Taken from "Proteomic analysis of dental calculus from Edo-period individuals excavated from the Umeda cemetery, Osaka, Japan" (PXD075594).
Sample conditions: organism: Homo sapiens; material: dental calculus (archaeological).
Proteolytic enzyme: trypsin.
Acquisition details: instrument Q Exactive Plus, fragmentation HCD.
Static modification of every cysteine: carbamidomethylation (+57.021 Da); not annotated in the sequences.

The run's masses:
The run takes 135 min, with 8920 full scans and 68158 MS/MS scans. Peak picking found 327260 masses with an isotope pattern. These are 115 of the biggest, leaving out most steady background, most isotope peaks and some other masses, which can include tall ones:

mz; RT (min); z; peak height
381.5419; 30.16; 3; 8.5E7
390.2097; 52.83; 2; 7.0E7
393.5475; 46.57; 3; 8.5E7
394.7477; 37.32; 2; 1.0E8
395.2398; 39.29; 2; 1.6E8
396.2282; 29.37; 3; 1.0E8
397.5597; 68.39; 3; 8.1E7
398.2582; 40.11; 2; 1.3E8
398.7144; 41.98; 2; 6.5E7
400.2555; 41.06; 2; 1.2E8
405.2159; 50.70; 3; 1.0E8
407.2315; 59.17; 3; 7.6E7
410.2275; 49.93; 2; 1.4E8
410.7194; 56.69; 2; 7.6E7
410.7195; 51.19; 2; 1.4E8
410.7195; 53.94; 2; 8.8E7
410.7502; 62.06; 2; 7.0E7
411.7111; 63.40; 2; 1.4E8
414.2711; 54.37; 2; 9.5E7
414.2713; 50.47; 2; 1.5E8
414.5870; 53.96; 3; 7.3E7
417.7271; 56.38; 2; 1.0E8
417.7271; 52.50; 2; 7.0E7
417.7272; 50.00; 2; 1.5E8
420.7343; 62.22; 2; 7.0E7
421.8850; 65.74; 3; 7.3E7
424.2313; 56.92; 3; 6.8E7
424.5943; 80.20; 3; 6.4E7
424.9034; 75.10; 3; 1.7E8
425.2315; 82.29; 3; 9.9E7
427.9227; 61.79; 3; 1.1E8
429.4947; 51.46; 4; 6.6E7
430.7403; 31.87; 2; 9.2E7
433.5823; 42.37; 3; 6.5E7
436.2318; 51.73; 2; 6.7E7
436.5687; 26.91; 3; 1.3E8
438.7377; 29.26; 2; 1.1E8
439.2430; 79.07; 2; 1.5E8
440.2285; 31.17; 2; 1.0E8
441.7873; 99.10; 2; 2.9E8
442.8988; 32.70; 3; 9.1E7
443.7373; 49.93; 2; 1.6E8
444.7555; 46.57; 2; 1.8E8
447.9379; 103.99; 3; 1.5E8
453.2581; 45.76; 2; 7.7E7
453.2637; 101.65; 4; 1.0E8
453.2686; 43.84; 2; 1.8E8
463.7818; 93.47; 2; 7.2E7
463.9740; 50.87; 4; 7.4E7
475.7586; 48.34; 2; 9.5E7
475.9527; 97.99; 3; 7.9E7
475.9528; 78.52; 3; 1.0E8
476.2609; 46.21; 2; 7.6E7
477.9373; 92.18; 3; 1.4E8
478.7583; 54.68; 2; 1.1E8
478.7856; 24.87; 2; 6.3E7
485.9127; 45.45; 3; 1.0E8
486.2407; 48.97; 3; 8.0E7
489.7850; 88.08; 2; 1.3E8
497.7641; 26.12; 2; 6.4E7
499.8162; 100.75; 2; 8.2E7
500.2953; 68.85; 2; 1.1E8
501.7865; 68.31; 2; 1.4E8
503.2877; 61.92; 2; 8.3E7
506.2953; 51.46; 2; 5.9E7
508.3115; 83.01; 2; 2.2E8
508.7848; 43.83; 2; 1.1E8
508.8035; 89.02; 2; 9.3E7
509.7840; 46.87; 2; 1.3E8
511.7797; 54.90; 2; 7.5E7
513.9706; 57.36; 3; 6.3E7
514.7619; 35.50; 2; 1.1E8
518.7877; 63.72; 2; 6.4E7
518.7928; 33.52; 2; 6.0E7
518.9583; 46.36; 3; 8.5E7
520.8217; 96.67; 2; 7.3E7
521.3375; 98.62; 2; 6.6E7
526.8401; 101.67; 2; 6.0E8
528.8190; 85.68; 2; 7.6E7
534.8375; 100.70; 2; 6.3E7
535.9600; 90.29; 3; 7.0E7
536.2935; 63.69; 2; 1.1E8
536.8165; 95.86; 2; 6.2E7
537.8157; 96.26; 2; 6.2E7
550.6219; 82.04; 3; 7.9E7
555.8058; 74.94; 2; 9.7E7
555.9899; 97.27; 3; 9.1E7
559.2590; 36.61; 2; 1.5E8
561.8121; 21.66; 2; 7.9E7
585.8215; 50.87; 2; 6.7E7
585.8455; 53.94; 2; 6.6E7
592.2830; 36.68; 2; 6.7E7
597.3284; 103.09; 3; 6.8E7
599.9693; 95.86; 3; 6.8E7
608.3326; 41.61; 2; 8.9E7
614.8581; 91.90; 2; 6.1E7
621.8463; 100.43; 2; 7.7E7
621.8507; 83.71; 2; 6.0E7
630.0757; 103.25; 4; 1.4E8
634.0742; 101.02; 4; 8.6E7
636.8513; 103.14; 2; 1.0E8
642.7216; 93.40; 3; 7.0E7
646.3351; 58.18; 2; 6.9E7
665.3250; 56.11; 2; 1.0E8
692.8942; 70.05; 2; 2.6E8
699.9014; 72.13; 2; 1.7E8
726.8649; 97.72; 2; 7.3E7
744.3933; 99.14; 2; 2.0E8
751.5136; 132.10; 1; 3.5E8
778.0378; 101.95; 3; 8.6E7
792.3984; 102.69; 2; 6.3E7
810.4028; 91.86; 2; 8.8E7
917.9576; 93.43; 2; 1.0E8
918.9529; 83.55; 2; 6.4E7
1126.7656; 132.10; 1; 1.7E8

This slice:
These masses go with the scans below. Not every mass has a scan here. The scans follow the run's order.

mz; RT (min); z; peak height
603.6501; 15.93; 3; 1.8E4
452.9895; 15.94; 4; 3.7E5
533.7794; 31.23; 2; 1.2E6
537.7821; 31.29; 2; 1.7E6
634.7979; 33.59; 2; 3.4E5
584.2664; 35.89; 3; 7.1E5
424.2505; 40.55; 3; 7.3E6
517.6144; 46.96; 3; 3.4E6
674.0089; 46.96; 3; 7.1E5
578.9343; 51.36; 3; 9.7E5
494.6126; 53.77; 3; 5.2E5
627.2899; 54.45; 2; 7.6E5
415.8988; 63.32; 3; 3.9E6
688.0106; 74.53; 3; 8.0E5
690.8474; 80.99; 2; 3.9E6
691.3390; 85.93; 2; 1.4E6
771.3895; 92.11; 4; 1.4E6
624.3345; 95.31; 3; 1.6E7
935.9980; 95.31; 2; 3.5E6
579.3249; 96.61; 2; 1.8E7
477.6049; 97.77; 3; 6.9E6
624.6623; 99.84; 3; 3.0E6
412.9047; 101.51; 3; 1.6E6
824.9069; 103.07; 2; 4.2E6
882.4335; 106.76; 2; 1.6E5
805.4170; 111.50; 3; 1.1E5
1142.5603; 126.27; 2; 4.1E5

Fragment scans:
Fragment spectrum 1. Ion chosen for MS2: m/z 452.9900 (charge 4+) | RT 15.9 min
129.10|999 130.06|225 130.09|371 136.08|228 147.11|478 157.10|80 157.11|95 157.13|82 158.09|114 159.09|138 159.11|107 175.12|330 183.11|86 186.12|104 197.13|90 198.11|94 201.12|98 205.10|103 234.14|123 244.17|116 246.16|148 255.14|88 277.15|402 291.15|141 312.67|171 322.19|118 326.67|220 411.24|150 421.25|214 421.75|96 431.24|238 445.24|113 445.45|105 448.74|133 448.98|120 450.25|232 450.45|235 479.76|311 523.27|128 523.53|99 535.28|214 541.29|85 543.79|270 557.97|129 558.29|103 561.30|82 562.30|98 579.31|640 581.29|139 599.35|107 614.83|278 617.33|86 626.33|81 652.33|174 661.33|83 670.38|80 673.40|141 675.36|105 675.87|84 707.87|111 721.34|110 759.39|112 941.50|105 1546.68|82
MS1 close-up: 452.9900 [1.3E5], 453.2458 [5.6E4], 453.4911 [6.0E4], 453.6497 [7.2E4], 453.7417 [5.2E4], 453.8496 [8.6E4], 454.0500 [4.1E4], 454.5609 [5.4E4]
Plausible peptides: {"HRTWAAQGRQSVQQR": "99%"}
Annotated peaks: 157.11 (y1-H2O+), 158.09 (y1-NH3+), 159.09 (immonium W), 175.12 (y1+), 198.11 (b3++), 291.15 (b4++), 326.67 (b5++), 431.24 (y3+), 448.74 (p-NH3++++), 448.98 (p-NH3++++ iso1), 479.76 (y8++), 535.28 (y9-NH3++), 543.79 (y9++), 557.97 (y14+++), 579.31 (y10++), 581.29 (b4+), 614.83 (y11++), 617.33 (y5+), 652.33 (b5+), 707.87 (y12++)

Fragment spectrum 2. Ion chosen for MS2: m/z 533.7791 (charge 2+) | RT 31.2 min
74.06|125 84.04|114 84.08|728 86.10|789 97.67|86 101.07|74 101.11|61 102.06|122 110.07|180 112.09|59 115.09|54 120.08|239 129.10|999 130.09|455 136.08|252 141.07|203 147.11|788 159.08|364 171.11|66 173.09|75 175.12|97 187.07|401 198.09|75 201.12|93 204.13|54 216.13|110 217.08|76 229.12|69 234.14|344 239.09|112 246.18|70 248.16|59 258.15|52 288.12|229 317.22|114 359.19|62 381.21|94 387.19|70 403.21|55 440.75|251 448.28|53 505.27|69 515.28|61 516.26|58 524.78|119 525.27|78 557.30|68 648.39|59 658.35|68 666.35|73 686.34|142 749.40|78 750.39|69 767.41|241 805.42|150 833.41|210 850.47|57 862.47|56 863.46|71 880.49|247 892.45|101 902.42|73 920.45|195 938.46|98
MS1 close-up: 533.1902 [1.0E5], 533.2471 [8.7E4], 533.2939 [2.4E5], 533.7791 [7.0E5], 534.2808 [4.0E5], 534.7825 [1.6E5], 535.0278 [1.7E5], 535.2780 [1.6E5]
Plausible peptides: {"GELTREFSK": "99%"}
Annotated peaks: 74.06 (immonium T), 84.04 (immonium E-H2O), 84.08 (immonium K-NH3), 86.10 (immonium L/I), 101.11 (immonium K), 102.06 (immonium E), 112.09 (immonium R-NH3), 120.08 (immonium F), 129.10 (y1-H2O+), 130.09 (y1-NH3+), 147.11 (y1+), 159.08 (a2+), 187.07 (b2+), 216.13 (y2-H2O+), 234.14 (y2+), 381.21 (y3+), 440.75 (y7++), 505.27 (y8++), 524.78 (p-H2O++), 525.27 (p-NH3++), 557.30 (b5+), 658.35 (a6+), 666.35 (y5+), 686.34 (b6+), 749.40 (y6-H2O+), 767.41 (y6+), 805.42 (a7+), 833.41 (b7+), 862.47 (y7-H2O+), 863.46 (y7-NH3+), 880.49 (y7+), 892.45 (a8+), 902.42 (b8-H2O+), 920.45 (b8+)

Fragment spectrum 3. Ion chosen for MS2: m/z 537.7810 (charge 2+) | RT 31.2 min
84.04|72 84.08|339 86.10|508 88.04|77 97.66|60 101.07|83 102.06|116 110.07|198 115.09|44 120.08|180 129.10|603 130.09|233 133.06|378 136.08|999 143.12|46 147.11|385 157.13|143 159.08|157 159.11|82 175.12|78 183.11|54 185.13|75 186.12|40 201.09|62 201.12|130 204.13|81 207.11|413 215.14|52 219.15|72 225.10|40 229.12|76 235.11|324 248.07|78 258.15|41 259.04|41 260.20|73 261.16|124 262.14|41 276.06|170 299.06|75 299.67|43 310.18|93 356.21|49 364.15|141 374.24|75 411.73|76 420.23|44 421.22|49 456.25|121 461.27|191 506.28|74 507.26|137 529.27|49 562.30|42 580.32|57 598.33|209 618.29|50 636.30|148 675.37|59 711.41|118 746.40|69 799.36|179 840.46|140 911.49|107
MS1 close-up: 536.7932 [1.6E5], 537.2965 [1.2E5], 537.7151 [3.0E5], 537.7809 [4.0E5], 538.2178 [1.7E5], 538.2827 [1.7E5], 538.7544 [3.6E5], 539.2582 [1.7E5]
Plausible peptides: {"YAEIHSIGGK": "99%"}
Annotated peaks: 84.04 (immonium E-H2O), 84.08 (immonium K-NH3), 86.10 (immonium L/I), 102.06 (immonium E), 110.07 (immonium H), 129.10 (y1-H2O+), 130.09 (y1-NH3+), 136.08 (immonium Y), 147.11 (y1+), 183.11 (int SI-H2O), 186.12 (y2-H2O+), 201.09 (int AE), 201.12 (int SI), 204.13 (y2+), 207.11 (a2+), 225.10 (int HS), 235.11 (b2+), 258.15 (int SIG), 261.16 (y3+), 299.67 (y6++), 356.21 (y7++), 364.15 (b3+), 374.24 (y4+), 411.73 (y8-H2O++), 456.25 (y9++), 461.27 (y5+), 529.27 (p-NH3++), 580.32 (y6-H2O+), 598.33 (y6+), 711.41 (y7+), 840.46 (y8+), 911.49 (y9+)

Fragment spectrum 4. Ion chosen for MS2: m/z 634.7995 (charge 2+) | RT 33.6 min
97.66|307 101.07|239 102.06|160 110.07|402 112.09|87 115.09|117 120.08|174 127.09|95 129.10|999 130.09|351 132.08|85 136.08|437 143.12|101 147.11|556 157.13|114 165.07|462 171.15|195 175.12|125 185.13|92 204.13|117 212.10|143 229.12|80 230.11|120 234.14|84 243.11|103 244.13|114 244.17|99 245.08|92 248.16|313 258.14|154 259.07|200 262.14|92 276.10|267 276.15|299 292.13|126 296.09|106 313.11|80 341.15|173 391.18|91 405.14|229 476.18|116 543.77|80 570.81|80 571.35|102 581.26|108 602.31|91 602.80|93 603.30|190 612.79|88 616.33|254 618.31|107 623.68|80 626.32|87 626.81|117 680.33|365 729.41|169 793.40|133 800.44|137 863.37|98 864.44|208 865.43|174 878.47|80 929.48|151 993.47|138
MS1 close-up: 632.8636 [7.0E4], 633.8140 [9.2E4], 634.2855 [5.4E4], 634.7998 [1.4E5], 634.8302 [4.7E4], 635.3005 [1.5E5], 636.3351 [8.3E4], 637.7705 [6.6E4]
Plausible peptides: {"M(ox)QEALGM(ox)VETK": "99%"}
Annotated peaks: 101.07 (immonium Q), 102.06 (immonium E), 129.10 (y1-H2O+), 130.09 (y1-NH3+), 147.11 (y1+), 212.10 (b2-CH4SO+), 248.16 (y2+), 259.07 (b2-NH3+), 276.10 (b2+), 341.15 (b3-CH4SO+), 405.14 (b3+), 476.18 (b4+), 616.33 (y6-CH4SO+), 680.33 (y6+), 729.41 (y7-CH4SO+), 793.40 (y7+), 864.44 (y8+), 993.47 (y9+)

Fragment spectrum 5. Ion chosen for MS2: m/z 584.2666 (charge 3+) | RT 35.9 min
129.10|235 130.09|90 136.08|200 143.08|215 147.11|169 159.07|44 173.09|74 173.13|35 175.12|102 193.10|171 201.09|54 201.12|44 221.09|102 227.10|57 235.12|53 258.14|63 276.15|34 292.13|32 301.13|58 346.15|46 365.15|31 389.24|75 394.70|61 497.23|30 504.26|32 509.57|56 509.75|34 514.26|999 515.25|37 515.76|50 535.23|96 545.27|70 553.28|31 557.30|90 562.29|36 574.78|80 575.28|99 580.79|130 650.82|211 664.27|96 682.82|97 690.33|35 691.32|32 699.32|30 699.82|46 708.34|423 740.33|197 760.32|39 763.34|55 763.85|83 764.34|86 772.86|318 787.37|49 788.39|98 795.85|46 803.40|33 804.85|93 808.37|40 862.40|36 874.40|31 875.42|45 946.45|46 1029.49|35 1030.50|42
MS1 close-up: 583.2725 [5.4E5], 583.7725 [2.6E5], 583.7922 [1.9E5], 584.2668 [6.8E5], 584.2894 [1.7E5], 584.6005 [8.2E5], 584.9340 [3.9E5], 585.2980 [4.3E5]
Plausible peptides: {"AAEN(deam)GM(ox)AARVVEACER": "99%"}
Annotated peaks: 143.08 (b2+), 175.12 (y1+), 509.75 (y8++), 535.23 (y4+), 545.27 (y9++), 580.79 (y10++), 650.82 (y12-CH4SO++), 664.27 (y5+), 682.82 (y12++), 708.34 (y13-CH4SO++), 740.33 (y13++), 763.34 (y6+), 772.86 (y14-CH4SO++), 795.85 (y14-H2O++), 804.85 (y14++), 862.40 (y7+)

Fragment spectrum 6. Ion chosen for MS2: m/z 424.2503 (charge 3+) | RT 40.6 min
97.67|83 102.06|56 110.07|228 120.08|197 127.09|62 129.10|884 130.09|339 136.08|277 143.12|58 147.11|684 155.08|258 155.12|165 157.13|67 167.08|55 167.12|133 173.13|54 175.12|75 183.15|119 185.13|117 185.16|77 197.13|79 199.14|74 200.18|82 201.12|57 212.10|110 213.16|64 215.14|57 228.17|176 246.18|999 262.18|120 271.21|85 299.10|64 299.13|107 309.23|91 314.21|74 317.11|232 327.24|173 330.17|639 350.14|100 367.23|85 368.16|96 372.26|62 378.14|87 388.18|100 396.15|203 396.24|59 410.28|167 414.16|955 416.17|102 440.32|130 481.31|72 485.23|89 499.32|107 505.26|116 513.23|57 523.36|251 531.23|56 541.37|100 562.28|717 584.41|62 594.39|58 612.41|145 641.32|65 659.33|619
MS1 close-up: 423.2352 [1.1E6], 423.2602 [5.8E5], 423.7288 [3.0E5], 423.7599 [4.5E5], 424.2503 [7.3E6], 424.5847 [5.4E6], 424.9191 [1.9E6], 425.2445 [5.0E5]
Plausible peptides: {"KVVITAPGGSDVK": "99%"}
Annotated peaks: 127.09 (int PG-CO), 129.10 (y1-H2O+), 130.09 (y1-NH3+), 147.11 (y1+), 155.08 (int PG), 155.12 (b3-H2O++), 185.16 (int VI-CO), 197.13 (int IT-H2O), 199.14 (int VV), 200.18 (a2+), 212.10 (int PGG), 213.16 (int VI), 215.14 (int IT), 228.17 (b2+), 246.18 (y2+), 262.18 (b5-H2O++), 299.13 (int PGGS), 309.23 (b3-H2O+), 314.21 (int VIT), 317.11 (int GGSD), 327.24 (b3+), 330.17 (y7++), 414.16 (int PGGSD), 440.32 (b4+), 505.26 (y5+), 513.23 (int PGGSDV), 523.36 (b5-H2O+), 541.37 (b5+), 562.28 (y6+), 584.41 (a6+), 594.39 (b6-H2O+), 612.41 (b6+), 641.32 (y7-H2O+), 659.33 (y7+)

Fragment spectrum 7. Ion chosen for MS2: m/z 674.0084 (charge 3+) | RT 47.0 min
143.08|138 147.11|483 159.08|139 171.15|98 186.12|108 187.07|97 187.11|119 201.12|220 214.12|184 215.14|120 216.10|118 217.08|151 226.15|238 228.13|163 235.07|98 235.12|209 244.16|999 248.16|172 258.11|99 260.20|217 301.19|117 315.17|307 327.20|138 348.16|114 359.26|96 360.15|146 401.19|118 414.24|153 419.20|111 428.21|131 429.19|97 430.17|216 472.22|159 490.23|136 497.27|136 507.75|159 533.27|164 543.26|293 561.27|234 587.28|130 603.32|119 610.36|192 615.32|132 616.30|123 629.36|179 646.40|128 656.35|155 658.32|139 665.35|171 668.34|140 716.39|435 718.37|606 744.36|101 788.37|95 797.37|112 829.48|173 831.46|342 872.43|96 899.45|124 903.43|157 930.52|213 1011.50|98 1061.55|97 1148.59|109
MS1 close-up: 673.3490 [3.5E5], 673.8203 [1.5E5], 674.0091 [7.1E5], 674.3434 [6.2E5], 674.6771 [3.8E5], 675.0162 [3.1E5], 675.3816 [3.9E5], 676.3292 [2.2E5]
Plausible peptides: {"DRGTGKEQSMTISGGSALPK": "99%"}
Annotated peaks: 147.11 (y1+), 216.10 (int GTG), 226.15 (y2-H2O+), 244.16 (y2+), 315.17 (int GKE), 587.28 (b11-H2O++), 615.32 (b6+), 629.36 (y7+), 668.34 (p-NH3+++), 716.39 (y8+), 744.36 (b7+), 788.37 (b16-NH3++), 829.48 (y9+), 930.52 (y10+), 1061.55 (y11+), 1148.59 (y12+)

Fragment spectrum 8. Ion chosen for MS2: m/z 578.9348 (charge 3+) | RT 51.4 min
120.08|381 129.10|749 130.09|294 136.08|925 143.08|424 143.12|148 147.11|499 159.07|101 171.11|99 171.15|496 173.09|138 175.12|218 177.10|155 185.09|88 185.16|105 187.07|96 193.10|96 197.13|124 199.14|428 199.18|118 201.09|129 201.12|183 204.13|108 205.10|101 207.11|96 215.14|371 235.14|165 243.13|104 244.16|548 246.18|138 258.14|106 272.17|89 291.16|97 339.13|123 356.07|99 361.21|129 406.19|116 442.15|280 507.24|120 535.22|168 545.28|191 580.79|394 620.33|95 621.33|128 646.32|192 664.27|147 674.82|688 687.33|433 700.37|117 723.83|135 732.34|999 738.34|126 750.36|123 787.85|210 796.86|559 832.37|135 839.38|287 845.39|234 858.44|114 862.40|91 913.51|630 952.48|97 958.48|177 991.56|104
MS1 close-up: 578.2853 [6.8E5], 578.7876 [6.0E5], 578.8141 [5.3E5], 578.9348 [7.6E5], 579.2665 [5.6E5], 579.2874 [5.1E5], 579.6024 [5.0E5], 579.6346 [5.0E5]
Compared with scan 5, the neutral mass is about 16.00 Da lighter. Recurring here: that scan's b2+, y1+, y4+, y5+, y7+, y9++ and y10++. Shifted by that mass, divided by the ion's charge: scan 5's y12++ to 674.82, y13++ to 732.34, y14++ to 796.86.
Plausible peptides: {"AAEN(deam)GMAARVVEACER": "99%"}
Annotated peaks: 143.08 (b2+), 175.12 (y1+), 535.22 (y4+), 545.28 (y9++), 580.79 (y10++), 646.32 (y11++), 664.27 (y5+), 674.82 (y12++), 723.83 (y13-NH3++), 732.34 (y13++), 787.85 (y14-H2O++), 796.86 (y14++), 832.37 (y15++), 845.39 (y7-NH3+), 862.40 (y7+)

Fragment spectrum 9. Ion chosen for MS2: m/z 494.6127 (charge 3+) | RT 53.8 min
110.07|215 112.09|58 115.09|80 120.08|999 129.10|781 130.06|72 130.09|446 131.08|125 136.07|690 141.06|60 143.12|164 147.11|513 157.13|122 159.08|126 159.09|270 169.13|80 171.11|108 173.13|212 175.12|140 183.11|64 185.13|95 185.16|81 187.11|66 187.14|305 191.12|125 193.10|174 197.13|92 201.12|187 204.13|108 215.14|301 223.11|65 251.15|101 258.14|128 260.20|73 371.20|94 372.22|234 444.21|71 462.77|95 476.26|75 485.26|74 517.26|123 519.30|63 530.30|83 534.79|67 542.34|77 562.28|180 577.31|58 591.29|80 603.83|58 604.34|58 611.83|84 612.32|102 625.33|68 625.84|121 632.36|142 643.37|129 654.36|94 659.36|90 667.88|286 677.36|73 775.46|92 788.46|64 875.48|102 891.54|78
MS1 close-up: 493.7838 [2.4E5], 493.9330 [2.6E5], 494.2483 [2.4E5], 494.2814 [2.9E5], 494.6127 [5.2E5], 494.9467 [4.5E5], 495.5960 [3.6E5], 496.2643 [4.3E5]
Plausible peptides: {"FTARN(deam)GGYVRVLK": "98%"}
Annotated peaks: 112.09 (immonium R-NH3), 120.08 (immonium F), 129.10 (y1-H2O+), 130.09 (y1-NH3+), 136.07 (immonium Y), 147.11 (y1+), 260.20 (y2+), 444.21 (int TARN(deam)), 476.26 (b4+), 562.28 (b10++), 591.29 (b5+), 667.88 (y12++), 891.54 (y8+)

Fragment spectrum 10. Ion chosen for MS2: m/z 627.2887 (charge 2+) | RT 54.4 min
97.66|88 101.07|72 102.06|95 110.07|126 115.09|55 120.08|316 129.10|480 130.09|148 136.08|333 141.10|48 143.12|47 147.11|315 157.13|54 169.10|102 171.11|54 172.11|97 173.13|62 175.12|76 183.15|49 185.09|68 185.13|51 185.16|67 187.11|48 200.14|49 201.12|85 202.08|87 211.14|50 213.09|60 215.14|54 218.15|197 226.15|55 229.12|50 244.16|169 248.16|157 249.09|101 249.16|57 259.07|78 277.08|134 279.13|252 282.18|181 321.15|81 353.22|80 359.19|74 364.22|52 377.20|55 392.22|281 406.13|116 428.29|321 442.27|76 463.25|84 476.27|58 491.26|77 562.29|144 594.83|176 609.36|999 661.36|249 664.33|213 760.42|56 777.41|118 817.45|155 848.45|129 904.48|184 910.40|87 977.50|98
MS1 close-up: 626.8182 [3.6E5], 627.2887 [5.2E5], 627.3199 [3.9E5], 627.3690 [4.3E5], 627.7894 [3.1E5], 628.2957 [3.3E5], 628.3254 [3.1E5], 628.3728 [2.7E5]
Plausible peptides: {"M(ox)Q(deam)EALGMVETK": "99%"}
Annotated peaks: 102.06 (immonium E), 129.10 (y1-H2O+), 130.09 (y1-NH3+), 147.11 (y1+), 213.09 (b2-CH4SO+), 248.16 (y2+), 249.09 (a2+), 259.07 (b2-H2O+), 277.08 (b2+), 359.19 (y3-H2O+), 377.20 (y3+), 406.13 (b3+), 476.27 (y4+), 664.33 (y6+), 777.41 (y7+), 848.45 (y8+), 977.50 (y9+)

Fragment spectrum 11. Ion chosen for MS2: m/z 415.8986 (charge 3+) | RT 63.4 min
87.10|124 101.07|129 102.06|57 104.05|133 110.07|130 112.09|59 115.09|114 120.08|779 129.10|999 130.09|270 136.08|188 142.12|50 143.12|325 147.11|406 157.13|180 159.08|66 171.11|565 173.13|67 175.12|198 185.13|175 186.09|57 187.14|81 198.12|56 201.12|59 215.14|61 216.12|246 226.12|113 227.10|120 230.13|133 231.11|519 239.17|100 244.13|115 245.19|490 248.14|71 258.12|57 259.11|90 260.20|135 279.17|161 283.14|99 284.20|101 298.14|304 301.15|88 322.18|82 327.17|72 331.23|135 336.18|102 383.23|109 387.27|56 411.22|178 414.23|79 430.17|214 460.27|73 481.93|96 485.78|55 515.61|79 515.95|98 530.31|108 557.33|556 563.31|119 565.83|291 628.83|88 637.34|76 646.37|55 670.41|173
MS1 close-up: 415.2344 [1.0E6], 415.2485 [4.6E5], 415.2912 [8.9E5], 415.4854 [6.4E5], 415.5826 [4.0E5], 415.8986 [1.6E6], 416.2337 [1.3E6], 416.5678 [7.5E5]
Plausible peptides: {"QFGDKLPEAIK": "99%"}
Annotated peaks: 101.07 (a1+), 102.06 (immonium E), 120.08 (immonium F), 129.10 (y1-H2O+), 130.09 (y1-NH3+), 147.11 (y1+), 248.14 (a2+), 258.12 (b2-H2O+), 259.11 (b2-NH3+), 260.20 (y2+), 279.17 (y5++), 298.14 (int PEA), 301.15 (int GDK), 331.23 (y3+), 336.18 (b6-H2O++), 411.22 (int LPEA), 414.23 (int GDKL), 430.17 (b4-H2O+), 460.27 (y4+), 485.78 (y9++), 557.33 (y5+), 670.41 (y6+)

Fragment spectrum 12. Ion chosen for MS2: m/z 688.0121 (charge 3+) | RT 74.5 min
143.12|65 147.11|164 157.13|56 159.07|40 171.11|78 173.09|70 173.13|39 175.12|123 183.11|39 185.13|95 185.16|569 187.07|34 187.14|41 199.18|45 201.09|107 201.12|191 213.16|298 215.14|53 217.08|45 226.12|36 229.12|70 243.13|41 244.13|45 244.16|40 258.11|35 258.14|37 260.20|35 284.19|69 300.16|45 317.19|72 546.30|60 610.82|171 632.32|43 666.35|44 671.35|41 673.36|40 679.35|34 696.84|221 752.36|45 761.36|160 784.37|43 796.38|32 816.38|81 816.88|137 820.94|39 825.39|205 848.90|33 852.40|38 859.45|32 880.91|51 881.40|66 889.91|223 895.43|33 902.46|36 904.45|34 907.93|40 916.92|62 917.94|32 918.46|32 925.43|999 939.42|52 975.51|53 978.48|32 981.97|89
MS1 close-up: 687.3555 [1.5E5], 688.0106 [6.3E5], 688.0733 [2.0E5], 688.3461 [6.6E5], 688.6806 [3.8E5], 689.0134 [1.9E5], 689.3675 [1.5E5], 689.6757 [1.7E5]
Plausible peptides: {"VIAEQEGDEVYRQVEAAR": "99%"}
Annotated peaks: 157.13 (int IA-CO), 159.07 (int EG-CO), 173.09 (int AE-CO), 175.12 (y1+), 185.13 (int IA), 185.16 (a2+), 187.07 (int EG), 201.09 (int AE), 201.12 (int EV-CO), 213.16 (b2+), 229.12 (int EV), 258.11 (int EQ), 284.19 (b3+), 300.16 (int VEA), 317.19 (y3+), 546.30 (y9++), 610.82 (y10++), 673.36 (y6+), 696.84 (y12++), 752.36 (y13-H2O++), 761.36 (y13++), 816.38 (y14-H2O++), 816.88 (y14-NH3++), 825.39 (y14++), 880.91 (y15-H2O++), 881.40 (y15-NH3++), 889.91 (y15++), 916.92 (y16-NH3++), 925.43 (y16++), 981.97 (y17++)

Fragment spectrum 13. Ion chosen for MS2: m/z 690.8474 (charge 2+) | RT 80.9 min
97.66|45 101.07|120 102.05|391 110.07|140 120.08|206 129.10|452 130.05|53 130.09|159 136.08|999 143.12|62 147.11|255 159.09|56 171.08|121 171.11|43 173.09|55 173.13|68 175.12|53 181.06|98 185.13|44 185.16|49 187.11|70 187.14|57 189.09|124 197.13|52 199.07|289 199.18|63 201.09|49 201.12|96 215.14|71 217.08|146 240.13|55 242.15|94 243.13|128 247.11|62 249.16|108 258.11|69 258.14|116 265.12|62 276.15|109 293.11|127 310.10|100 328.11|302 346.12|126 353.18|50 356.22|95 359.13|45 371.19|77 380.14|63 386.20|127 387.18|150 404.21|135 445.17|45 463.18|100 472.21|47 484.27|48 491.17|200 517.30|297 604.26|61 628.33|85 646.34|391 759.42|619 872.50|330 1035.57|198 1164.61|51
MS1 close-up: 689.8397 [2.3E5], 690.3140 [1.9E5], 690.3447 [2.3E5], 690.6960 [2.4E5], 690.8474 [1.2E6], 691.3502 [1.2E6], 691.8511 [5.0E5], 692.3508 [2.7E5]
Plausible peptides: {"ESEYLLQ(deam)LQEK": "99%"}
Annotated peaks: 101.07 (immonium Q), 102.05 (a1+), 129.10 (y1-H2O+), 130.09 (y1-NH3+), 136.08 (immonium Y), 147.11 (y1+), 189.09 (a2+), 199.07 (b2-H2O+), 215.14 (int LQ(deam)-CO), 217.08 (b2+), 242.15 (int LQ), 243.13 (int LQ(deam)), 258.11 (int QE), 258.14 (y2-H2O+), 265.12 (int EY-CO), 276.15 (y2+), 293.11 (int EY), 328.11 (b3-H2O+), 346.12 (b3+), 356.22 (int LLQ(deam)), 371.19 (int Q(deam)LQ), 380.14 (int SEY), 386.20 (y3-H2O+), 387.18 (y3-NH3+), 404.21 (y3+), 484.27 (int LQ(deam)LQ), 491.17 (b4-H2O+), 517.30 (y4+), 604.26 (b5-H2O+), 628.33 (y5-H2O+), 646.34 (y5+), 759.42 (y6+), 872.50 (y7+), 1035.57 (y8+), 1164.61 (y9+)

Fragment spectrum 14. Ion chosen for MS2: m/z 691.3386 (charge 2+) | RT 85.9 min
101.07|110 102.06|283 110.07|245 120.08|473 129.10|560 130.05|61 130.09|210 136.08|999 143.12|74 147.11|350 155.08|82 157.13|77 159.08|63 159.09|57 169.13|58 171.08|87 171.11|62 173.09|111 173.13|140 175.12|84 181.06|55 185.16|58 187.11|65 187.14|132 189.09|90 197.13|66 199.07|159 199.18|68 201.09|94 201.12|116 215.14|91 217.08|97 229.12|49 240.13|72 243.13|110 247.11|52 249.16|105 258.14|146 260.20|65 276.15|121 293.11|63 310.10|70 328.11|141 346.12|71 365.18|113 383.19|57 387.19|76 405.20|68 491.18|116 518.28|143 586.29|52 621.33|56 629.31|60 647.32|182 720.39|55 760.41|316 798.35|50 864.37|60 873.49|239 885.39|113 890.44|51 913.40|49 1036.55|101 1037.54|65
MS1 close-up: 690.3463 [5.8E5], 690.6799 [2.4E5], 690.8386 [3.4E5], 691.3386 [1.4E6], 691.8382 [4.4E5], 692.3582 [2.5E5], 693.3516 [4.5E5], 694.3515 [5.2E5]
Against scan 13, the neutral mass is about 0.98 Da heavier. The peaks in common include that scan's b2+, b3+, y1+ and y2+. Shifted by that mass: that scan's y3+ to 405.20, y4+ to 518.28, y5+ to 647.32, y6+ to 760.41, y7+ to 873.49.
Plausible peptides: {"ESEYLLQ(deam)LQ(deam)EK": "99%"}
Annotated peaks: 102.06 (a1+), 129.10 (y1-H2O+), 130.09 (y1-NH3+), 136.08 (immonium Y), 147.11 (y1+), 189.09 (a2+), 199.07 (b2-H2O+), 215.14 (int LQ(deam)-CO), 217.08 (b2+), 243.13 (int LQ(deam)), 258.14 (y2-H2O+), 276.15 (y2+), 293.11 (int EY), 328.11 (b3-H2O+), 346.12 (b3+), 387.19 (y3-H2O+), 405.20 (y3+), 491.18 (b4-H2O+), 518.28 (y4+), 629.31 (y5-H2O+), 647.32 (y5+), 760.41 (y6+), 873.49 (y7+), 1036.55 (y8+)

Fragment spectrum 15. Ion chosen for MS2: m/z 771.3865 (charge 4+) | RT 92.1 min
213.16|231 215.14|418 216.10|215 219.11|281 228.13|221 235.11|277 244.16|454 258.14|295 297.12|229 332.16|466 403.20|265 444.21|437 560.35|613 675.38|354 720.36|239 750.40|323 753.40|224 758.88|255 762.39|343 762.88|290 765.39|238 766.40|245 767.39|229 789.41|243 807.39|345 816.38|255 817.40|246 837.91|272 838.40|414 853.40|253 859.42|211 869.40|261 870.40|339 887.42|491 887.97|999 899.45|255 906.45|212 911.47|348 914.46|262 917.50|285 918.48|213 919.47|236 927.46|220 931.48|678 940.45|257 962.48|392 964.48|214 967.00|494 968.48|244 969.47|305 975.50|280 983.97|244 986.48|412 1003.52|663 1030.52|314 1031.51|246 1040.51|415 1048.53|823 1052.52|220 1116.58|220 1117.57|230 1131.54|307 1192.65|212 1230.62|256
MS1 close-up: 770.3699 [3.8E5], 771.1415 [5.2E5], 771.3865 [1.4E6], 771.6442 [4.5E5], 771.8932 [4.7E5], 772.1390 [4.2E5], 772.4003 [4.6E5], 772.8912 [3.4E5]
Plausible peptides: {"QGTSQVSQAVYASPADVEAFKEIDSRGIK selected as M+1": "90%"}
Annotated peaks: 560.35 (y5+), 675.38 (y6+), 816.38 (b8+), 859.42 (a9+), 869.40 (b9-H2O+), 870.40 (b9-NH3+), 887.42 (b9+), 887.97 (y16++), 917.50 (y8+), 931.48 (y17++), 967.00 (y18++), 968.48 (b10-H2O+), 969.47 (b10-NH3+), 986.48 (b10+), 1048.53 (y19++), 1131.54 (b11-H2O+), 1192.65 (y10+)

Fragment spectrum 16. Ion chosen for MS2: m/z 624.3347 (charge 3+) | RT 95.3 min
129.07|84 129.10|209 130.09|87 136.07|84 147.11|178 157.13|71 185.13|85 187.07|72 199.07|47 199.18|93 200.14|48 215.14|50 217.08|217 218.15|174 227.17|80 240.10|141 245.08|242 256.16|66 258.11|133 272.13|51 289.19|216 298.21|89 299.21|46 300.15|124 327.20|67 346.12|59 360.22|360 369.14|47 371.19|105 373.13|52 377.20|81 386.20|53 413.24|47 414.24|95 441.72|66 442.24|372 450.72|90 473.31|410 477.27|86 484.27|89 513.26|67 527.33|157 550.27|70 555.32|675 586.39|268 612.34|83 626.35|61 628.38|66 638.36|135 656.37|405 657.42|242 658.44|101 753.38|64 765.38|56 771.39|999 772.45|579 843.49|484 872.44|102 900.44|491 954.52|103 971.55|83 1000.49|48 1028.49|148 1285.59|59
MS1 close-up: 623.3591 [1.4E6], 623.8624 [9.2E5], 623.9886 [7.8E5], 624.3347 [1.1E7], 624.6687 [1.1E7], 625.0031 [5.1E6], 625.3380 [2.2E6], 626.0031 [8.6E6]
Plausible peptides: {"DRGLLTDEQADAIIAAAK": "99%"}
Annotated peaks: 129.10 (y1-H2O+), 130.09 (y1-NH3+), 147.11 (y1+), 157.13 (int AI-CO), 185.13 (int AI), 187.07 (int AD), 199.07 (int TD-H2O), 199.18 (int LL-CO), 200.14 (y2-H2O+), 215.14 (int LT), 217.08 (int TD), 218.15 (y2+), 227.17 (int LL), 240.10 (int EQ-H2O), 245.08 (int DE), 256.16 (int IAA), 258.11 (int EQ), 272.13 (b2+), 289.19 (y3+), 298.21 (int AII), 300.15 (int DAI), 327.20 (int IAAA), 346.12 (int TDE), 360.22 (y4+), 371.19 (int ADAI), 373.13 (int DEQ), 377.20 (b7-H2O++), 386.20 (b7++), 413.24 (y9-H2O++), 414.24 (a4+), 441.72 (b8-H2O++), 442.24 (b4+), 450.72 (b8++), 473.31 (y5+), 477.27 (y10-H2O++), 527.33 (a5+), 550.27 (b10++), 555.32 (b5+), 586.39 (y6+), 628.38 (a6+), 638.36 (b6-H2O+), 656.37 (b6+), 657.42 (y7+), 753.38 (b7-H2O+), 771.39 (b7+), 772.45 (y8+), 843.49 (y9+), 872.44 (a8+), 900.44 (b8+), 954.52 (y10-NH3+), 971.55 (y10+), 1000.49 (a9+), 1028.49 (b9+), 1285.59 (b12+)

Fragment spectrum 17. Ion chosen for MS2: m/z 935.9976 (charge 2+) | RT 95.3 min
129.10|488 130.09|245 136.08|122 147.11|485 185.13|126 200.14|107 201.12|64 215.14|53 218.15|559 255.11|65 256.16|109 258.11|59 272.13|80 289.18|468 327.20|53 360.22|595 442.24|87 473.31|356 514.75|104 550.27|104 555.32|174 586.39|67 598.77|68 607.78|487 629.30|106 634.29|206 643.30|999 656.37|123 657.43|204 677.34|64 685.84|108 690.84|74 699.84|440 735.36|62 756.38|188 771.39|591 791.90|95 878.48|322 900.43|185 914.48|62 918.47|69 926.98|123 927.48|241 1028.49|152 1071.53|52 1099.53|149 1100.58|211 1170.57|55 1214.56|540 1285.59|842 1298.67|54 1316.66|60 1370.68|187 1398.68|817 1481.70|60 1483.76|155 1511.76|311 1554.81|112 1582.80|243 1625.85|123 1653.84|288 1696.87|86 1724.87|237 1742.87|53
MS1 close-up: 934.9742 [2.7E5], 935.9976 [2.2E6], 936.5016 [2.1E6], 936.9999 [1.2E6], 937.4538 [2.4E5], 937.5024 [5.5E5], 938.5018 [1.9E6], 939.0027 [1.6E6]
Same neutral mass as scan 16, in a different charge state and at about the same time. Shared peaks include scan 16's b12+, y1+, y2+, y3+, y4+, y5+, y6+ and y7+.
Plausible peptides: {"DRGLLTDEQADAIIAAAK": "99%"}
Annotated peaks: 129.10 (y1-H2O+), 130.09 (y1-NH3+), 147.11 (y1+), 185.13 (int AI), 200.14 (y2-H2O+), 201.12 (y2-NH3+), 215.14 (int LT), 218.15 (y2+), 255.11 (b2-NH3+), 256.16 (int IAA), 258.11 (int EQ), 272.13 (b2+), 289.18 (y3+), 327.20 (int IAAA), 360.22 (y4+), 442.24 (b4+), 473.31 (y5+), 514.75 (b9++), 550.27 (b10++), 555.32 (b5+), 586.39 (y6+), 598.77 (b11-H2O++), 607.78 (b11++), 634.29 (b12-H2O++), 643.30 (b12++), 656.37 (b6+), 657.43 (y7+), 690.84 (b13-H2O++), 699.84 (b13++), 756.38 (b14++), 771.39 (b7+), 791.90 (b15++), 878.48 (y17++), 900.43 (b8+), 926.98 (p-H2O++), 927.48 (p-NH3++), 1028.49 (b9+), 1099.53 (b10+), 1100.58 (y11+), 1214.56 (b11+), 1285.59 (b12+), 1316.66 (y13+), 1370.68 (a13+), 1398.68 (b13+), 1483.76 (a14+), 1511.76 (b14+), 1554.81 (a15+), 1582.80 (b15+), 1625.85 (a16+), 1653.84 (b16+), 1696.87 (a17+), 1724.87 (b17+)

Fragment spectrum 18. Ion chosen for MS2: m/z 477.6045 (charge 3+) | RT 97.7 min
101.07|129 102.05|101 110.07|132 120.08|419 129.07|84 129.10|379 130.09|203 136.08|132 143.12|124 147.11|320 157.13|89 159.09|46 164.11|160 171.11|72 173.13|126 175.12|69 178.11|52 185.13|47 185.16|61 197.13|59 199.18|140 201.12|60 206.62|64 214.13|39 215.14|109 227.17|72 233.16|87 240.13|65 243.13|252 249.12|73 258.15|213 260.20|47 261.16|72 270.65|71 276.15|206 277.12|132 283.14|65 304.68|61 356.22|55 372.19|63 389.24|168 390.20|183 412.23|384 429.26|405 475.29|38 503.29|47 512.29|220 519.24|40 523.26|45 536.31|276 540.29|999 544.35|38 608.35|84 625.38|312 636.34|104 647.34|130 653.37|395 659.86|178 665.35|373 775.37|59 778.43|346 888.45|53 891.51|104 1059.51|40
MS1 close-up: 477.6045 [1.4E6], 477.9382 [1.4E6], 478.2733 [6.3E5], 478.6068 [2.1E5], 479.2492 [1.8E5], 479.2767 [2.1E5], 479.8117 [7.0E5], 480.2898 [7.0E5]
Plausible peptides: {"RTPGQLLEFLEK": "99%"}
Annotated peaks: 101.07 (immonium Q), 102.05 (immonium E), 120.08 (immonium F), 129.10 (y1-H2O+), 130.09 (y1-NH3+), 147.11 (y1+), 178.11 (b3++), 199.18 (int LL-CO), 206.62 (b4++), 215.14 (int LE-CO), 227.17 (int LL), 233.16 (int FL-CO), 243.13 (int LE), 249.12 (int EF-CO), 258.15 (y2-H2O+), 261.16 (int FL), 270.65 (b5++), 276.15 (y2+), 277.12 (int EF), 283.14 (int PGQ), 356.22 (int LLE), 372.19 (int LEF-H2O), 389.24 (y3+), 390.20 (int LEF), 412.23 (b4+), 512.29 (a5+), 519.24 (int EFLE), 523.26 (b5-NH3+), 536.31 (y4+), 540.29 (b5+), 625.38 (a6+), 636.34 (b6-NH3+), 647.34 (y5-H2O+), 653.37 (b6+), 665.35 (y5+), 778.43 (y6+), 891.51 (y7+)

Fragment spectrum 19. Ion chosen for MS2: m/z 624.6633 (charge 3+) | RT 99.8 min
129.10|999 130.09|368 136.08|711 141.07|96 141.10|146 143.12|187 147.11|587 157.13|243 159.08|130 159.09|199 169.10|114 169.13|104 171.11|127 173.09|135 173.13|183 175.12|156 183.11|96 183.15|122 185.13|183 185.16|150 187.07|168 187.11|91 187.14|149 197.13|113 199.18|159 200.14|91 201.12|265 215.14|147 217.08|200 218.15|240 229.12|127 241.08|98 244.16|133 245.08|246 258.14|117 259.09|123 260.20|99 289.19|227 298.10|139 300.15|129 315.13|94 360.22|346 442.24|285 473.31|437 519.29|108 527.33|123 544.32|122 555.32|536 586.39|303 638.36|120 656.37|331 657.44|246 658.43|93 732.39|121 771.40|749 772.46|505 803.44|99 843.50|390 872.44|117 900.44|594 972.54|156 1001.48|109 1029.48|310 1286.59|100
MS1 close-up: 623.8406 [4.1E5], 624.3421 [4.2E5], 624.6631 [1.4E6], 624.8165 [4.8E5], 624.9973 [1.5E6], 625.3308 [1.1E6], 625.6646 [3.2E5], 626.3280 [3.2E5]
Against scan 16, this peptide measures about 0.99 Da heavier. The peaks in common include that scan's y1+, y2+, y3+, y4+, y5+, y6+, y8+ and y9+. Shifted by that mass: scan 16's b9+ to 1029.48, b12+ to 1286.59, y10+ to 972.54.
Plausible peptides: {"DRGLLTDEQ(deam)ADAIIAAAK": "99%"}
Annotated peaks: 129.10 (y1-H2O+), 130.09 (y1-NH3+), 143.12 (int GL-CO), 147.11 (y1+), 157.13 (int AI-CO), 159.08 (int AD-CO), 171.11 (int GL), 185.13 (int AI), 187.07 (int AD), 187.14 (int LT-CO), 197.13 (int LT-H2O), 200.14 (y2-H2O+), 201.12 (y2-NH3+), 215.14 (int LT), 217.08 (int TD), 218.15 (y2+), 241.08 (int EQ(deam)-H2O), 245.08 (int DE), 259.09 (int EQ(deam)), 289.19 (y3+), 300.15 (int DAI), 360.22 (y4+), 442.24 (b4+), 473.31 (y5+), 527.33 (a5+), 555.32 (b5+), 586.39 (y6+), 638.36 (b6-H2O+), 656.37 (b6+), 771.40 (b7+), 772.46 (y8+), 843.50 (y9+), 872.44 (a8+), 900.44 (b8+), 972.54 (y10+), 1001.48 (a9+), 1029.48 (b9+), 1286.59 (b12+)

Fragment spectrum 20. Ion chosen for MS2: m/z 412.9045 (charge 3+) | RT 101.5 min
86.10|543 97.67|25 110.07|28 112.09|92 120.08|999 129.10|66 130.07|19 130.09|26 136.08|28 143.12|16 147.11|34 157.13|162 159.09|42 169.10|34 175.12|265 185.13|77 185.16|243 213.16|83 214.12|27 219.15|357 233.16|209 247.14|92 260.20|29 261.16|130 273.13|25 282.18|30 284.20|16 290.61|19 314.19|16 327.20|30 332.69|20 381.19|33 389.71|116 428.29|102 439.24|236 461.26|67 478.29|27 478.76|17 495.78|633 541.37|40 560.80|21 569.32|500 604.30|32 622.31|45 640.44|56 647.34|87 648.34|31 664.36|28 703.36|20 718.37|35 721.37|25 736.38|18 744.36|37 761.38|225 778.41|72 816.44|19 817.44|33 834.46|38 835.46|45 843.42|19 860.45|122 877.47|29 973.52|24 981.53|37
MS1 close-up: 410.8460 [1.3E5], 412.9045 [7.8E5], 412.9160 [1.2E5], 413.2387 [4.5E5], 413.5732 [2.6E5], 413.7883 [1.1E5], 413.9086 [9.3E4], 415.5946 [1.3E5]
Plausible peptides: {"VFLVNWFRR": "99%"}
Annotated peaks: 86.10 (immonium L/I), 112.09 (immonium R-NH3), 120.08 (immonium F), 159.09 (immonium W), 175.12 (y1+), 185.16 (int LV-CO), 213.16 (int LV), 214.12 (int VN), 219.15 (a2+), 233.16 (int FL-CO), 247.14 (b2+), 261.16 (int FL), 314.19 (y2-NH3+), 327.20 (int LVN), 332.69 (y4++), 381.19 (y5-NH3++), 389.71 (y5++), 439.24 (y6++), 461.26 (y3-NH3+), 478.29 (y3+), 495.78 (y7++), 560.80 (y8-NH3++), 569.32 (y8++), 604.30 (int NWFR), 647.34 (y4-NH3+), 664.36 (y4+), 761.38 (y5-NH3+), 778.41 (y5+), 860.45 (y6-NH3+), 877.47 (y6+), 973.52 (y7-NH3+)

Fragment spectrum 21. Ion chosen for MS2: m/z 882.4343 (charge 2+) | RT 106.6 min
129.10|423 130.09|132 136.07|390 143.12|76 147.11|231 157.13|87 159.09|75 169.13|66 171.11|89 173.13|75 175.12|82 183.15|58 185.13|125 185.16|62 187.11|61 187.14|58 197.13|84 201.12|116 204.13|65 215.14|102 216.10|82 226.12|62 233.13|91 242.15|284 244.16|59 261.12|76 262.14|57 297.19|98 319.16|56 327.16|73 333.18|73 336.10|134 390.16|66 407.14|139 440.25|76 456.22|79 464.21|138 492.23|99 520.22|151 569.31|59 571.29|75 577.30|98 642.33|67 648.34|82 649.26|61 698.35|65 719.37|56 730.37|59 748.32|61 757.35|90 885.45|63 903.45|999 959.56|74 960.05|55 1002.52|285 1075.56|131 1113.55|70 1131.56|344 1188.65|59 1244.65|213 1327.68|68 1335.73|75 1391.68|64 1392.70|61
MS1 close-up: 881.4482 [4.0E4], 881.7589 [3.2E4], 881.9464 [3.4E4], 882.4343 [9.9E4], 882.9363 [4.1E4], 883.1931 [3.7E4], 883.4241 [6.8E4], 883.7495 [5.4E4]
Plausible peptides: {"IAGMM(ox)IEVPSAAIMADK": "85%"}
Annotated peaks: 129.10 (y1-H2O+), 130.09 (y1-NH3+), 147.11 (y1+), 157.13 (a2+), 169.13 (int VP-CO), 185.13 (b2+), 197.13 (int VP), 233.13 (int M(ox)I-CO), 242.15 (b3+), 261.12 (int M(ox)I), 262.14 (y2+), 327.16 (int PSAA), 333.18 (y3+), 336.10 (int GMM(ox)), 390.16 (int M(ox)IE), 407.14 (int AGMM(ox)), 440.25 (int PSAAI), 456.22 (b5-CH4SO+), 464.21 (y4+), 492.23 (a5+), 520.22 (b5+), 569.31 (b6-CH4SO+), 571.29 (int PSAAIM), 577.30 (y5+), 648.34 (y6+), 719.37 (y7+), 885.45 (y9-H2O+), 903.45 (y9+), 1002.52 (y10+), 1113.55 (y11-H2O+), 1131.56 (y11+), 1244.65 (y12+), 1327.68 (y13-CH4SO+), 1391.68 (y13+)

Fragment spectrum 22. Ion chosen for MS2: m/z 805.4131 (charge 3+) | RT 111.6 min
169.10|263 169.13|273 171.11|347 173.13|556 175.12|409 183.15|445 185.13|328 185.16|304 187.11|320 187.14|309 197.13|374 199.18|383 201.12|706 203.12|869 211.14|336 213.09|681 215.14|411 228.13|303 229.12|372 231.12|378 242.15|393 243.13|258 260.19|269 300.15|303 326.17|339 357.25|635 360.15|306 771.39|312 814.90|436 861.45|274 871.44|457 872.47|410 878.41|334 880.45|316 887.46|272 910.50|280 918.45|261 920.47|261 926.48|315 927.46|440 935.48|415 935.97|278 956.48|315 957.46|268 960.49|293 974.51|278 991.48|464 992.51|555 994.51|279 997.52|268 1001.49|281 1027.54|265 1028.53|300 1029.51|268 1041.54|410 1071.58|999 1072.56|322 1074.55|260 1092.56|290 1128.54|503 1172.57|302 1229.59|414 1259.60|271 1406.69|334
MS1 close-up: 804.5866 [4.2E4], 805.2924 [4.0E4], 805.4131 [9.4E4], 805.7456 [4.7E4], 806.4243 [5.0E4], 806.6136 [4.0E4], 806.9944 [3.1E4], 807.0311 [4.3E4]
Plausible peptides: {"MVEALQLSAQLTHLQEVDMTR selected as M+1": "98%"}
Annotated peaks: 175.12 (y1+), 203.12 (a2+), 231.12 (b2+), 300.15 (int VEA), 360.15 (b3+), 771.39 (y13++), 814.90 (y14++), 871.44 (y15++), 935.48 (y16++), 991.48 (y8+), 1027.54 (y18++), 1128.54 (y9+), 1229.59 (y10+)

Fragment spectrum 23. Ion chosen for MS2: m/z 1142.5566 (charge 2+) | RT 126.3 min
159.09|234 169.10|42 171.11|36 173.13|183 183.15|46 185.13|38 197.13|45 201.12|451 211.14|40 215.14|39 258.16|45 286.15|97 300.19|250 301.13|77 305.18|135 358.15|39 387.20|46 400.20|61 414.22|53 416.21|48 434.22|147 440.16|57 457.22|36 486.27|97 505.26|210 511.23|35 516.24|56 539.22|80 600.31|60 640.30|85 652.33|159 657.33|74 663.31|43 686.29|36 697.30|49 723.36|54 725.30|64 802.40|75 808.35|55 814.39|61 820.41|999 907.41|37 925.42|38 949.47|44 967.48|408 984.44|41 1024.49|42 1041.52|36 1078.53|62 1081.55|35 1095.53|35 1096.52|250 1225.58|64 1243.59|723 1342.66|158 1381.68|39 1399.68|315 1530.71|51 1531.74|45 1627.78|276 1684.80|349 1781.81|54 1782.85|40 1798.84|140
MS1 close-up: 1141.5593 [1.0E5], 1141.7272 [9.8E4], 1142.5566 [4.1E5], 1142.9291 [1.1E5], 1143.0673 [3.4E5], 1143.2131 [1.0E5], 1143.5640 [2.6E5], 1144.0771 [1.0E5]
Plausible peptides: {"TVVWNGPMGVFEFPAFAEGTK": "99%"}
Annotated peaks: 159.09 (immonium W), 169.10 (int PA), 173.13 (a2+), 201.12 (b2+), 286.15 (int VW), 300.19 (b3+), 301.13 (int WN), 305.18 (y3+), 358.15 (int WNG), 387.20 (int PAFA), 400.20 (int VWN), 416.21 (y4-H2O+), 434.22 (y4+), 486.27 (b4+), 505.26 (y5+), 516.24 (int PAFAE), 600.31 (b5+), 640.30 (b6-NH3+), 652.33 (y6+), 657.33 (b6+), 723.36 (y7+), 802.40 (y8-H2O+), 814.39 (y15++), 820.41 (y8+), 925.42 (b9-NH3+), 949.47 (y9-H2O+), 967.48 (y9+), 984.44 (y18-NH3++), 1024.49 (b10-NH3+), 1041.52 (b10+), 1096.52 (y10+), 1225.58 (y11-H2O+), 1243.59 (y11+), 1342.66 (y12+), 1381.68 (y13-H2O+), 1399.68 (y13+), 1530.71 (y14+), 1627.78 (y15+), 1684.80 (y16+), 1781.81 (y17-NH3+), 1798.84 (y17+)

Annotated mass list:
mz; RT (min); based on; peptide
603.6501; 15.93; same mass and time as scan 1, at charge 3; HRTWAAQGRQSVQQR
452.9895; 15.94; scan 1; HRTWAAQGRQSVQQR
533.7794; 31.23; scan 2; GELTREFSK
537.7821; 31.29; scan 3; YAEIHSIGGK
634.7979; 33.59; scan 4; M(ox)QEALGM(ox)VETK
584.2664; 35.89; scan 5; AAEN(deam)GM(ox)AARVVEACER
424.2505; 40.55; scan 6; KVVITAPGGSDVK
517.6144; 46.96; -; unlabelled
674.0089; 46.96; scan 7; DRGTGKEQSMTISGGSALPK
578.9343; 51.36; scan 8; AAEN(deam)GMAARVVEACER
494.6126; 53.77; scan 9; FTARN(deam)GGYVRVLK
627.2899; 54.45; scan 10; M(ox)Q(deam)EALGMVETK
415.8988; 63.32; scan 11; QFGDKLPEAIK
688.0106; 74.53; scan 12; VIAEQEGDEVYRQVEAAR
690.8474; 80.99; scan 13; ESEYLLQ(deam)LQEK
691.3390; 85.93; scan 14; ESEYLLQ(deam)LQ(deam)EK
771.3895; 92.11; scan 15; QGTSQVSQAVYASPADVEAFKEIDSRGIK selected as M+1
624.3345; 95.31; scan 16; DRGLLTDEQADAIIAAAK
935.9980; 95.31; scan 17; DRGLLTDEQADAIIAAAK
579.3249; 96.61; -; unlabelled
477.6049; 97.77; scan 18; RTPGQLLEFLEK
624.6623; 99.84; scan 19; DRGLLTDEQ(deam)ADAIIAAAK
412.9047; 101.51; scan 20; VFLVNWFRR
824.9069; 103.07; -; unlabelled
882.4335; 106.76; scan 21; IAGMM(ox)IEVPSAAIMADK
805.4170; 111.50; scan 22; MVEALQLSAQLTHLQEVDMTR selected as M+1
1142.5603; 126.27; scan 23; TVVWNGPMGVFEFPAFAEGTK